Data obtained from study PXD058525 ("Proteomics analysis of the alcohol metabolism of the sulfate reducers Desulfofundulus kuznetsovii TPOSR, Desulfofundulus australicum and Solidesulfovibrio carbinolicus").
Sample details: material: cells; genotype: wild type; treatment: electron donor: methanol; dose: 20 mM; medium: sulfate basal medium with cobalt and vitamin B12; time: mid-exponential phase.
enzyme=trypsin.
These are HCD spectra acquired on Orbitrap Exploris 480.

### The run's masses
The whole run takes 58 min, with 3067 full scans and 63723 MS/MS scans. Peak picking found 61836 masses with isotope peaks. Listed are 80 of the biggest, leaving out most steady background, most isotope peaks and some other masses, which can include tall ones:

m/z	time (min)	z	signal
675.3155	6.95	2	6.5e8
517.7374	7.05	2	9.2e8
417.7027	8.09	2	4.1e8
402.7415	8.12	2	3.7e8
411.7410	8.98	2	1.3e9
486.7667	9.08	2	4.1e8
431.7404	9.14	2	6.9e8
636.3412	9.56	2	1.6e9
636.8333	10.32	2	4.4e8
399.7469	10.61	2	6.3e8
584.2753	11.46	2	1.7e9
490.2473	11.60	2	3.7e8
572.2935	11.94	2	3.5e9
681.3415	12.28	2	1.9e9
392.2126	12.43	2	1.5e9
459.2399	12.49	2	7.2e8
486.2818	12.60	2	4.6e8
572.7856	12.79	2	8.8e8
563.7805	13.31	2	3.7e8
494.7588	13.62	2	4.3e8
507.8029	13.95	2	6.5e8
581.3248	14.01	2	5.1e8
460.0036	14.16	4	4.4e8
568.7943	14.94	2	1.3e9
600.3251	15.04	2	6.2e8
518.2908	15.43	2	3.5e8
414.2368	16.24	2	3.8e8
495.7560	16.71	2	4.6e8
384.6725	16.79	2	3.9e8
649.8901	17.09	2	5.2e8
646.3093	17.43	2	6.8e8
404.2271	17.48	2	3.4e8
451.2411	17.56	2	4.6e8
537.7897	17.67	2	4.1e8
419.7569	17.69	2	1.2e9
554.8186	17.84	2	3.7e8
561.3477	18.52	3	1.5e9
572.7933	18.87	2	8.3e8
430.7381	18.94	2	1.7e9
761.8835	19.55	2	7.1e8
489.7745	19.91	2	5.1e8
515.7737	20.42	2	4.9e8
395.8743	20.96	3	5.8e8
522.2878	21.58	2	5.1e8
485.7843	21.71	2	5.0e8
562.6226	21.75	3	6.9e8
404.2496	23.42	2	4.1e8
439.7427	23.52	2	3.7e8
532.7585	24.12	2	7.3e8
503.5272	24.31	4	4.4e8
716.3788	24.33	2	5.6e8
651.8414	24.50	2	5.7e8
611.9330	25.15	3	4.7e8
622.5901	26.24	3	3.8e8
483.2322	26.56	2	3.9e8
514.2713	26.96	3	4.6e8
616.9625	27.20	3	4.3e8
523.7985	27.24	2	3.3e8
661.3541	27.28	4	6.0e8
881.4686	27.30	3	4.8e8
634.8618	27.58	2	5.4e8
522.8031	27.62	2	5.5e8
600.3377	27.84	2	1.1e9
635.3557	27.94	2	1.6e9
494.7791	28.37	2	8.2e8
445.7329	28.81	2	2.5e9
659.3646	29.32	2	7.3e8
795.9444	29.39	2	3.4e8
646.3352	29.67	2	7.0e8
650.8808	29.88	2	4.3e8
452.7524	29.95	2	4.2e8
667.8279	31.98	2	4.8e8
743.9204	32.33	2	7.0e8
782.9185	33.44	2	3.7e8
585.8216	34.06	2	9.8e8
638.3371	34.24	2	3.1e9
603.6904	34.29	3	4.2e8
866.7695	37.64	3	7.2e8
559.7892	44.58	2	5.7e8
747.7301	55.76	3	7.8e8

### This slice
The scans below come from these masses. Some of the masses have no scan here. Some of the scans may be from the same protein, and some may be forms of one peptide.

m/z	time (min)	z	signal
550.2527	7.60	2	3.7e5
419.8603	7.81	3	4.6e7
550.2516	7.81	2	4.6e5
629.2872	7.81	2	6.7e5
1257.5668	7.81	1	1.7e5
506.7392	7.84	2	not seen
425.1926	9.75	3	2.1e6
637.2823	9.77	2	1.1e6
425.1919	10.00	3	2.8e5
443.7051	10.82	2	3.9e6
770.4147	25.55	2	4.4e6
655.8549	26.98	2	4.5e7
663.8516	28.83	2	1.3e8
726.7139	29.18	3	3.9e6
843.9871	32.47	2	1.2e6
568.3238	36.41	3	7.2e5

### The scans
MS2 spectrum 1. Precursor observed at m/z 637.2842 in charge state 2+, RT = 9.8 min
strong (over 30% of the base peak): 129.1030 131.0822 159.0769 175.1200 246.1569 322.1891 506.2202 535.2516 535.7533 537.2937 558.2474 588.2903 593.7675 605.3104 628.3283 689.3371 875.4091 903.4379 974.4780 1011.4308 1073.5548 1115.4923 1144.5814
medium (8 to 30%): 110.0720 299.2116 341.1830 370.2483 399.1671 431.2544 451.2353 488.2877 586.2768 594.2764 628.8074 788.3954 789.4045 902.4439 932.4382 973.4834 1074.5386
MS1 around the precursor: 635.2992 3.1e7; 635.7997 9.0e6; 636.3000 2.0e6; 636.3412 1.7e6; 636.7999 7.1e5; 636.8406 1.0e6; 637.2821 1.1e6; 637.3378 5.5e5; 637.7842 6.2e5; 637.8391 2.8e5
Assignment: SASH[Oxidation]GETHEFR - 75%
Peak assignments: 110.0720 is immonium H, 131.0822 is a2, 159.0769 is b2, 175.1200 is y1, 322.1891 is y2, 399.1671 is b4, 451.2353 is y3, 506.2202 is y8-NH3^2, 558.2474 is y9^2, 588.2903 is y4, 593.7675 is y10^2, 689.3371 is y5, 875.4091 is y7, 1011.4308 is y8-NH3, 1115.4923 is y9

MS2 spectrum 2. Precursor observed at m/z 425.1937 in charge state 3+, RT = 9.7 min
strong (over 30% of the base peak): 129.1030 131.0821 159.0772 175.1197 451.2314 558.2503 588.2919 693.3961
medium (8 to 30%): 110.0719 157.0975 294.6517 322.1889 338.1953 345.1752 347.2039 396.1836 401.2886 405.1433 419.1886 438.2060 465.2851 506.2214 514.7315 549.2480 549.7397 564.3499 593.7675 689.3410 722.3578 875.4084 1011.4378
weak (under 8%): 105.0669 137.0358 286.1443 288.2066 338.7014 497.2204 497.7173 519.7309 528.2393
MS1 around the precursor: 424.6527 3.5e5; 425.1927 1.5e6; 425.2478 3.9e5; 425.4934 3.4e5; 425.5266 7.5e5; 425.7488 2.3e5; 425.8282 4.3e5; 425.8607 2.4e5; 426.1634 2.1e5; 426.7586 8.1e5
Assignment: SASH[Oxidation]GETHEFR - 90%
Peak assignments: 110.0719 is immonium H, 131.0821 is a2, 159.0772 is b2, 175.1197 is y1, 294.6517 is y4^2, 322.1889 is y2, 345.1752 is y5^2, 396.1836 is y10^3, 419.1886 is precursor-H2O^3, 438.2060 is y7^2, 451.2314 is y3, 506.2214 is y8-NH3^2, 514.7315 is y8^2, 549.2480 is y9-H2O^2, 549.7397 is y9-NH3^2, 558.2503 is y9^2, 588.2919 is y4, 593.7675 is y10^2, 689.3410 is y5, 875.4084 is y7, 1011.4378 is y8-NH3

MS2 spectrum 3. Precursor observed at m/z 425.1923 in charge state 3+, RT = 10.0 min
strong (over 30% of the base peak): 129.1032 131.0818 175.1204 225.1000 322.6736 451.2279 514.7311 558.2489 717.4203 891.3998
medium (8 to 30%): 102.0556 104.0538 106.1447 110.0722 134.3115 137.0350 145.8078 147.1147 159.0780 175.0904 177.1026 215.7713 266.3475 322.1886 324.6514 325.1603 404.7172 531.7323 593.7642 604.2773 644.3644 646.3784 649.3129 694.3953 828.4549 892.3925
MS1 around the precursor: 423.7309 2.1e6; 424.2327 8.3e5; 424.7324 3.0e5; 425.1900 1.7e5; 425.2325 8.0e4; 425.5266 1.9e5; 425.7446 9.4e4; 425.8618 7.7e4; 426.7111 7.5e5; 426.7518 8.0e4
Same precursor as scan 2 and at about the same time. A modification may sit on another residue here, which would move the fragments between the two sites. The peaks in common include that scan's b2, y1, y2, y3, y8^2, y9^2 and y10^2.
Assignment: SASHGETH[Oxidation]EFR - 90%
Peak assignments: 102.0556 is immonium E, 110.0722 is immonium H, 131.0818 is a2, 159.0780 is b2, 175.1204 is y1, 322.1886 is y2, 451.2279 is y3, 514.7311 is y8^2, 558.2489 is y9^2, 593.7642 is y10^2, 604.2773 is y4, 891.3998 is y7

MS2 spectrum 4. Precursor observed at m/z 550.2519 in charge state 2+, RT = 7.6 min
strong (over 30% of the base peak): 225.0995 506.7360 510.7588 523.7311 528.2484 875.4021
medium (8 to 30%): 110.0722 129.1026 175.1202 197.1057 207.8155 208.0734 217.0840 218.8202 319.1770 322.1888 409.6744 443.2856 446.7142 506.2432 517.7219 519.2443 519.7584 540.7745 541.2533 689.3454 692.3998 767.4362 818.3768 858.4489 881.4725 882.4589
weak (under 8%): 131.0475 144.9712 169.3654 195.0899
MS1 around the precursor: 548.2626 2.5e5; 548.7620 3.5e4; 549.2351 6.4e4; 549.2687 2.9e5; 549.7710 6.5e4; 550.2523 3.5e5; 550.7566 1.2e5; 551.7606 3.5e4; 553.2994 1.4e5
Relative to scan 3, the neutral mass is about 174.07 Da lighter. Recurring here: scan 3's y1 and y2. Moved by the same mass, divided by the ion's charge: that scan's y10^2 to 506.7360 (y8^2 here).
Assignment: SHGETHEFR - 99%
Peak assignments: 110.0722 is immonium H, 175.1202 is y1, 195.0899 is internal HG, 197.1057 is a2, 225.0995 is b2, 322.1888 is y2, 506.7360 is y8^2, 541.2533 is precursor-H2O^2, 689.3454 is y5, 818.3768 is y6, 875.4021 is y7

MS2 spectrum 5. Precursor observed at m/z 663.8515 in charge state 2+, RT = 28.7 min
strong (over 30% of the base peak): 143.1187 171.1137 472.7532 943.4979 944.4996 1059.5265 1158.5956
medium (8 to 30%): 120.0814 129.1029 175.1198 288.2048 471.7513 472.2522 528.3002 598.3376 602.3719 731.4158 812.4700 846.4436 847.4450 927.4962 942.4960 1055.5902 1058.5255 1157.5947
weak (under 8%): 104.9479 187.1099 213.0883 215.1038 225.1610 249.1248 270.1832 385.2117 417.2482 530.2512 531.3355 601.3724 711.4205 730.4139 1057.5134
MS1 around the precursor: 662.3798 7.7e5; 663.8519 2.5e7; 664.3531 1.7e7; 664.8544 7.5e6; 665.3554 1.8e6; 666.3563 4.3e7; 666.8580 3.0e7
Assignment: AVVDPDEALEIR - 99%
Peak assignments: 143.1187 is a2, 171.1137 is b2, 175.1198 is y1, 270.1832 is b3, 288.2048 is y2, 385.2117 is b4, 417.2482 is y3, 471.7513 is y8^2, 601.3724 is y5, 730.4139 is y6, 942.4960 is y8, 1057.5134 is y9

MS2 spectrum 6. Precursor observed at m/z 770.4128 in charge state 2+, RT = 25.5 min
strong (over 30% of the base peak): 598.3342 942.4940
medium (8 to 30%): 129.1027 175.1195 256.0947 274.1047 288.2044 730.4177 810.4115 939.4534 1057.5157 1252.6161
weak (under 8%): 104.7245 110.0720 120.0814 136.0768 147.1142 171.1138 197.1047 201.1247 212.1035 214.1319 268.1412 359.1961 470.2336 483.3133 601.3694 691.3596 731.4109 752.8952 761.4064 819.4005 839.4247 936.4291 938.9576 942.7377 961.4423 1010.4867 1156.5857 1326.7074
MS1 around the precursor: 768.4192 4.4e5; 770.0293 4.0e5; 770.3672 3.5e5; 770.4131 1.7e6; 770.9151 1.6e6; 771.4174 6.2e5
Against scan 5, this peptide measures about 213.12 Da heavier. The peaks in common include that scan's y1, y2, y5, y6, y8 and y9. Shifted by that mass: that scan's b3 to 483.3133 (b5 here), b4 to 598.3342 (b6 here).
Assignment: GRAVVDPDEALEIR - 99%
Peak assignments: 171.1138 is internal AV, 175.1195 is y1, 197.1047 is b2-NH3, 214.1319 is b2, 268.1412 is b3-NH3, 288.2044 is y2, 470.2336 is b9^2, 483.3133 is b5, 598.3342 is b6, 601.3694 is y5, 730.4177 is y6, 761.4064 is precursor-H2O^2, 810.4115 is b8, 939.4534 is b9, 942.4940 is y8, 1010.4867 is b10, 1057.5157 is y9, 1156.5857 is y10, 1252.6161 is b12, 1326.7074 is y12

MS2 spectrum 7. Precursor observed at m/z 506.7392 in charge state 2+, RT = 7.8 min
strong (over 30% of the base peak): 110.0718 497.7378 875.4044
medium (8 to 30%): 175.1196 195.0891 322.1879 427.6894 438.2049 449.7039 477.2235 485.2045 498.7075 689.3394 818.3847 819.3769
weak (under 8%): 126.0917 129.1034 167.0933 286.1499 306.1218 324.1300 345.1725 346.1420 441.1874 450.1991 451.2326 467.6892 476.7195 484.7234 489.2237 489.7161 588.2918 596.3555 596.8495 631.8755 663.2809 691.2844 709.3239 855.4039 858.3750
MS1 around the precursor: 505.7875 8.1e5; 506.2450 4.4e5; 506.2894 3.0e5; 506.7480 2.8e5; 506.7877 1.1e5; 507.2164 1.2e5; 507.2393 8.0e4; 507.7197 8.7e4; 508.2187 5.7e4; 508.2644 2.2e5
Relative to scan 4, the neutral mass is about 87.03 Da lighter. The peaks in common include that scan's y1, y2, y5, y6 and y7.
Assignment: HGETHEFR - 99%
Peak assignments: 110.0718 is immonium H, 167.0933 is a2, 175.1196 is y1, 195.0891 is b2, 306.1218 is b3-H2O, 322.1879 is y2, 324.1300 is b3, 345.1725 is y5^2, 346.1420 is b6^2, 438.2049 is y7^2, 451.2326 is y3, 497.7378 is precursor-H2O^2, 588.2918 is y4, 689.3394 is y5, 691.2844 is b6, 818.3847 is y6, 858.3750 is y7-NH3, 875.4044 is y7

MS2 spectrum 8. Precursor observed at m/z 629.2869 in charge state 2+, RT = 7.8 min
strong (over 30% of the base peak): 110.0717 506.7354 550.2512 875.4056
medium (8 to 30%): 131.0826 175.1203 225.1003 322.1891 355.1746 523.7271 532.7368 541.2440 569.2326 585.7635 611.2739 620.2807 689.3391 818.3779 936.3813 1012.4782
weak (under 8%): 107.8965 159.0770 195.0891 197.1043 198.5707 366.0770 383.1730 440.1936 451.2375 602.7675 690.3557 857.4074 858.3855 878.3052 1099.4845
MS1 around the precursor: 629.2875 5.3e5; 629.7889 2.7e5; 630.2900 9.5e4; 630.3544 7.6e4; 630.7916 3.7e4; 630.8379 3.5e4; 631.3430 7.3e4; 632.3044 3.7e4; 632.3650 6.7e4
Compared with scan 3, this peptide measures about 16.00 Da lighter. Recurring here: that scan's b2, y1, y2 and y3. Shifted by that mass, divided by the ion's charge: scan 3's y7 to 875.4056, y8^2 to 506.7354, y9^2 to 550.2512, y10^2 to 585.7635.
Assignment: SASHGETHEFR - 99%
Peak assignments: 110.0717 is immonium H, 131.0826 is a2, 159.0770 is b2, 175.1203 is y1, 195.0891 is internal HG, 197.1043 is internal SH-CO, 225.1003 is internal SH, 322.1891 is y2, 355.1746 is a4, 383.1730 is b4, 440.1936 is b5, 451.2375 is y3, 506.7354 is y8^2, 541.2440 is y9-H2O^2, 550.2512 is y9^2, 569.2326 is b6, 585.7635 is y10^2, 620.2807 is precursor-H2O^2, 689.3391 is y5, 818.3779 is y6, 858.3855 is y7-NH3, 875.4056 is y7, 936.3813 is b9, 1012.4782 is y8, 1099.4845 is y9

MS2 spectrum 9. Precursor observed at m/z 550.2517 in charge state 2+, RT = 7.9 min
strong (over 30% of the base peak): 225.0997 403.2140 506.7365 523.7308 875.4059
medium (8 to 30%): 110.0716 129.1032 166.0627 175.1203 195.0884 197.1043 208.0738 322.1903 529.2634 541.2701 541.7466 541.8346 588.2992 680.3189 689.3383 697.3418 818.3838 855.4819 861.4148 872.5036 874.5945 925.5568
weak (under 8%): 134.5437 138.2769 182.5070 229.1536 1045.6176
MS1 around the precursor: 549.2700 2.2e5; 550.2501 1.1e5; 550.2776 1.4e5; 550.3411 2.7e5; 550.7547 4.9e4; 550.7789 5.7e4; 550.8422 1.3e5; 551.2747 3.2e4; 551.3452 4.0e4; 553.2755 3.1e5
Same precursor as scan 4 and at about the same time. The peaks in common include scan 4's b2, y1, y2, y5, y6, y7 and y8^2.
Assignment: SHGETHEFR - 99%
Peak assignments: 110.0716 is immonium H, 175.1203 is y1, 195.0884 is internal HG, 197.1043 is a2, 225.0997 is b2, 322.1903 is y2, 506.7365 is y8^2, 689.3383 is y5, 818.3838 is y6, 875.4059 is y7

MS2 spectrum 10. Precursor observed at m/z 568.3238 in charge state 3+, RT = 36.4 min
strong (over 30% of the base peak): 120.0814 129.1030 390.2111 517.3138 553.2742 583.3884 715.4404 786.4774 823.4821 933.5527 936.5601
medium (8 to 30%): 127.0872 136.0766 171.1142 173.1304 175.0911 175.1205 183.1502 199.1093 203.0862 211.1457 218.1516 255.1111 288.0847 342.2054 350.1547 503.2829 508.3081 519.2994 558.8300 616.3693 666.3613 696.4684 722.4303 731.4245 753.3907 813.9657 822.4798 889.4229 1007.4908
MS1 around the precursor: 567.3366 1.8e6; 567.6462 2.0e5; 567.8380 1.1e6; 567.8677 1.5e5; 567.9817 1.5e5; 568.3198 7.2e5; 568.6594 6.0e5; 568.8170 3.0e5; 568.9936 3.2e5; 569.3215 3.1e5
Assignment: KLLDIITH[Oxidation]SIYTNR - 75%
Peak assignments: 136.0766 is immonium Y, 175.1205 is y1, 342.2054 is internal LLD, 390.2111 is y3, 519.2994 is b9^2, 553.2742 is y4, 583.3884 is b5, 666.3613 is y5, 696.4684 is b6, 753.3907 is y6, 889.4229 is y7-NH3, 933.5527 is b8-NH3, 1007.4908 is y8

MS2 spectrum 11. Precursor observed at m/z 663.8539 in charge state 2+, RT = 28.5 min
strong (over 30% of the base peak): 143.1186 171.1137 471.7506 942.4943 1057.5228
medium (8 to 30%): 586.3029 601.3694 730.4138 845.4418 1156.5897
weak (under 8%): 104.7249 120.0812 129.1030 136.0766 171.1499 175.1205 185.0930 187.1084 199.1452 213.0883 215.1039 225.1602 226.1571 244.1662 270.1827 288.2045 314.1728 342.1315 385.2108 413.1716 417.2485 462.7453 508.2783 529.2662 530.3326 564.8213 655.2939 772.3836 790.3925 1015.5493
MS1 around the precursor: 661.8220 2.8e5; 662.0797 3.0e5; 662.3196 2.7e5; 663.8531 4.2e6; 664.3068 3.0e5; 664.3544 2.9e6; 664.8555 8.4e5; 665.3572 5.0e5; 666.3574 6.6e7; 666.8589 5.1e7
Same precursor as scan 5 and at about the same time. Shared peaks include that scan's y1, y2, y3, y5, y6, y8, y8^2 and y9.
Assignment: AVVDPDEALEIR - 99%
Peak assignments: 143.1186 is a2, 171.1137 is b2, 171.1499 is internal VV-CO, 175.1205 is y1, 185.0930 is internal DP-CO, 187.1084 is internal VD-CO, 199.1452 is internal VV, 213.0883 is internal DP, 215.1039 is internal VD, 270.1827 is b3, 288.2045 is y2, 314.1728 is internal VVD, 342.1315 is internal PDE, 385.2108 is b4, 413.1716 is internal PDEA, 417.2485 is y3, 462.7453 is y8-H2O^2, 471.7506 is y8^2, 529.2662 is y9^2, 530.3326 is y4, 601.3694 is y5, 655.2939 is internal PDEALE, 730.4138 is y6, 845.4418 is y7, 942.4943 is y8, 1057.5228 is y9, 1156.5897 is y10

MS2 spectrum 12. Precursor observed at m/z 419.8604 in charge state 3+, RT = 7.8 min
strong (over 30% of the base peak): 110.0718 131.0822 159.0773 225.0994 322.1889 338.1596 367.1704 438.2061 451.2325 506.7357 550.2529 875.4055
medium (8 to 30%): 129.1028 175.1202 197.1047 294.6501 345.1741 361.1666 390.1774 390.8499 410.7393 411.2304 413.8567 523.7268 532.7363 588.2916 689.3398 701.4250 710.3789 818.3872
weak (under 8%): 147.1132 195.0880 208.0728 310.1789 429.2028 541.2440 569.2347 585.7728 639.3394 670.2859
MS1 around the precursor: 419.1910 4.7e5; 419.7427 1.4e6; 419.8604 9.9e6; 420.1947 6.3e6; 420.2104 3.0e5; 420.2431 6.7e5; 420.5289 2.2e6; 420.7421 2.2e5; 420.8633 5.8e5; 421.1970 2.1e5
Same neutral mass as scan 8, at another charge and at about the same time. Shared peaks include scan 8's y2, y3, y5, y6, y7, y8^2, y9^2 and y10^2.
Assignment: SASHGETHEFR - 99%
Peak assignments: 110.0718 is immonium H, 131.0822 is a2, 159.0773 is b2, 175.1202 is y1, 195.0880 is internal HG, 197.1047 is internal SH-CO, 225.0994 is internal SH, 294.6501 is y4^2, 322.1889 is y2, 338.1596 is y8^3, 345.1741 is y5^2, 367.1704 is y9^3, 390.8499 is y10^3, 413.8567 is precursor-H2O^3, 429.2028 is y7-H2O^2, 438.2061 is y7^2, 451.2325 is y3, 506.7357 is y8^2, 541.2440 is y9-H2O^2, 550.2529 is y9^2, 569.2347 is b6, 585.7728 is y10^2, 588.2916 is y4, 670.2859 is b7, 689.3398 is y5, 818.3872 is y6, 875.4055 is y7

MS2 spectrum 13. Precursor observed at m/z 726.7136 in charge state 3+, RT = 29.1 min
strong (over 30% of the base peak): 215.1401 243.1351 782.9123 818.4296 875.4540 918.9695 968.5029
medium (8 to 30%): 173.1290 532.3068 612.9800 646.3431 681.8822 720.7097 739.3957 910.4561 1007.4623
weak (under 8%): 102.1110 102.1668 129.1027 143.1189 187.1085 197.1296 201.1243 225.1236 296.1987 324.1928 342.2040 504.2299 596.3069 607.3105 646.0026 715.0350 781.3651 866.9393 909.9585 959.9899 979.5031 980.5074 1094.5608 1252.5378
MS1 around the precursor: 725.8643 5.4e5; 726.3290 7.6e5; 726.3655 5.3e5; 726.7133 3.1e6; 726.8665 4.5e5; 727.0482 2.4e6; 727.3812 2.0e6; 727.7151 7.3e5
Assignment: ELVSNASDALDKLRFEQSR - 90%
Peak assignments: 187.1085 is internal VS, 215.1401 is a2, 225.1236 is b2-H2O, 243.1351 is b2, 324.1928 is b3-H2O, 342.2040 is b3, 532.3068 is y8^2, 596.3069 is b6-H2O, 612.9800 is y16^3, 646.0026 is y17^3, 646.3431 is y17^3 iso1, 681.8822 is y11^2, 720.7097 is precursor-H2O^3, 739.3957 is y12^2, 782.9123 is y13^2, 818.4296 is y14^2, 866.9393 is y15-NH3^2, 875.4540 is y15^2, 909.9585 is y16-H2O^2, 910.4561 is y16-NH3^2, 918.9695 is y16^2, 959.9899 is y17-NH3^2, 968.5029 is y17^2

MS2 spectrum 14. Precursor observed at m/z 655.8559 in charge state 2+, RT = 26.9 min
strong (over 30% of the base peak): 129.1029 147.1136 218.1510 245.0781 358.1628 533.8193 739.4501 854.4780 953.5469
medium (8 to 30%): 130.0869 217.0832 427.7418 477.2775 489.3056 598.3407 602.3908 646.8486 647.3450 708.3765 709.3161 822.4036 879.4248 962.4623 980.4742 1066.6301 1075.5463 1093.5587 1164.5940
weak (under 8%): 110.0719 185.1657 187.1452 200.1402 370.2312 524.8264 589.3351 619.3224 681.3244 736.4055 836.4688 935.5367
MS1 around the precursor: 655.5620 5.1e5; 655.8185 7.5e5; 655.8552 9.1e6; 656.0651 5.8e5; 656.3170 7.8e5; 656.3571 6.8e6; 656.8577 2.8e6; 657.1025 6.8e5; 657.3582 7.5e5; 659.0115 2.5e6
Assignment: DELVDHLGTIAK - 99%
Peak assignments: 110.0719 is immonium H, 129.1029 is y1-H2O, 130.0869 is y1-NH3, 147.1136 is y1, 200.1402 is y2-H2O, 217.0832 is a2, 218.1510 is y2, 245.0781 is b2, 358.1628 is b3, 370.2312 is y7^2, 427.7418 is y8^2, 477.2775 is y9^2, 489.3056 is y5, 533.8193 is y10^2, 589.3351 is y11-H2O^2, 598.3407 is y11^2, 602.3908 is y6, 646.8486 is precursor-H2O^2, 647.3450 is precursor-NH3^2, 681.3244 is a6, 709.3161 is b6, 739.4501 is y7, 822.4036 is b7, 836.4688 is y8-H2O, 854.4780 is y8, 879.4248 is b8, 935.5367 is y9-H2O, 953.5469 is y9, 962.4623 is b9-H2O, 980.4742 is b9, 1066.6301 is y10, 1075.5463 is b10-H2O, 1093.5587 is b10, 1164.5940 is b11

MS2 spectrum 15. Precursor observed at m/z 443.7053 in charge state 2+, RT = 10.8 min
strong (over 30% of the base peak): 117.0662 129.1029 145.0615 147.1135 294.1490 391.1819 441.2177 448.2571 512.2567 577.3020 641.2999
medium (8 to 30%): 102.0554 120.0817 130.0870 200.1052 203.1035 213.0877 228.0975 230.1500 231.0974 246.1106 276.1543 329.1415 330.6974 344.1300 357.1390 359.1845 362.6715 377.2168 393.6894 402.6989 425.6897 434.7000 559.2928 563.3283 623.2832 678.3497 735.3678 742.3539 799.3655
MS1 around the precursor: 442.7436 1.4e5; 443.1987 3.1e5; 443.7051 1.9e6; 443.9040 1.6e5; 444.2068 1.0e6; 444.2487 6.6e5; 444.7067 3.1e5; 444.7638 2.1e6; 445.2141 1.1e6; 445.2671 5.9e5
Assignment: SGTEAFM[Oxidation]K - 99%
Peak assignments: 102.0554 is immonium E, 117.0662 is a2, 120.0817 is immonium F, 129.1029 is y1-H2O, 130.0870 is y1-NH3, 145.0615 is b2, 147.1135 is y1, 203.1035 is internal TE-CO, 213.0877 is internal TE-H2O, 228.0975 is b3-H2O, 230.1500 is y2-CH4SO, 231.0974 is internal TE, 246.1106 is b3, 294.1490 is y2, 357.1390 is b4-H2O, 362.6715 is y6-H2O^2, 391.1819 is y7-H2O^2, 434.7000 is precursor-H2O^2, 441.2177 is y3, 448.2571 is y4-CH4SO, 512.2567 is y4, 577.3020 is y5-CH4SO, 623.2832 is y5-H2O, 641.2999 is y5, 678.3497 is y6-CH4SO, 735.3678 is y7-CH4SO, 742.3539 is y6, 799.3655 is y7

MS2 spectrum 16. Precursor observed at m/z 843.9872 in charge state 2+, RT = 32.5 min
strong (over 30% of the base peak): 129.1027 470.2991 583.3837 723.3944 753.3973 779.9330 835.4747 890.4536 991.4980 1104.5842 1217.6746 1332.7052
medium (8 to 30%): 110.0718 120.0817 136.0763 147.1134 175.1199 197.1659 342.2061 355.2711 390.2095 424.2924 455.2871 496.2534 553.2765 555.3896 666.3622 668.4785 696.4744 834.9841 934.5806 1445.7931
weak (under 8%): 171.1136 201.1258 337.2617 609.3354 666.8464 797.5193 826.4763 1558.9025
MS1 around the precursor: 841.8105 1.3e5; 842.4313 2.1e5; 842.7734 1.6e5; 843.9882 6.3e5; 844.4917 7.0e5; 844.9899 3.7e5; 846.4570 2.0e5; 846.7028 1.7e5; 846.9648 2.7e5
Assignment: KLLDIITHSIYTNR - 99%
Peak assignments: 110.0718 is immonium H, 136.0763 is immonium Y, 175.1199 is y1, 201.1258 is internal SI, 337.2617 is b3-H2O, 342.2061 is internal LLD, 355.2711 is b3, 390.2095 is y3, 455.2871 is internal LLDI, 470.2991 is b4, 496.2534 is y8^2, 553.2765 is y4, 555.3896 is a5, 583.3837 is b5, 609.3354 is y10^2, 666.3622 is y5, 666.8464 is y11^2, 668.4785 is a6, 696.4744 is b6, 723.3944 is y12^2, 753.3973 is y6, 779.9330 is y13^2, 797.5193 is b7, 834.9841 is precursor-H2O^2, 835.4747 is precursor-NH3^2, 890.4536 is y7, 934.5806 is b8, 991.4980 is y8, 1104.5842 is y9, 1217.6746 is y10, 1332.7052 is y11, 1445.7931 is y12

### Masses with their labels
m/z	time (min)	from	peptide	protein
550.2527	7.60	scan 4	SHGETHEFR	htpG
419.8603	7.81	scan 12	SASHGETHEFR	htpG
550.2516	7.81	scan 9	SHGETHEFR	htpG
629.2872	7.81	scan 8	SASHGETHEFR	htpG
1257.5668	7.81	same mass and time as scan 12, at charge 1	SASHGETHEFR	htpG
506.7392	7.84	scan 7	HGETHEFR	htpG
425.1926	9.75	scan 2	SASH[Oxidation]GETHEFR	htpG
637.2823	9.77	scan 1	SASH[Oxidation]GETHEFR (uncertain)	htpG, if the peptide is right
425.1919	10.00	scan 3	SASHGETH[Oxidation]EFR	htpG
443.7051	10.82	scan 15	SGTEAFM[Oxidation]K	htpG
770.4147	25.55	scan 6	GRAVVDPDEALEIR	htpG
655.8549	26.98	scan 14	DELVDHLGTIAK	htpG
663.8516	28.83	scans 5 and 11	AVVDPDEALEIR	htpG
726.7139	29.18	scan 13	ELVSNASDALDKLRFEQSR	htpG
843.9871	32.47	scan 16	KLLDIITHSIYTNR	htpG
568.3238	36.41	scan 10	KLLDIITH[Oxidation]SIYTNR (uncertain)	htpG, if the peptide is right

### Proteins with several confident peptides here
- Scans 2, 3, 4, 5, 6, 7, 8, 9, 11, 12, 13, 14, 15 and 16: 9 peptides of Chaperone protein HtpG (htpG, A0A4P6HHB8, Solidesulfovibrio carbinolicus). These scans cover residues 2-12, 17-30, 36-68 and 90-109 of its 639 residues. Scans 1 and 10 may belong here too.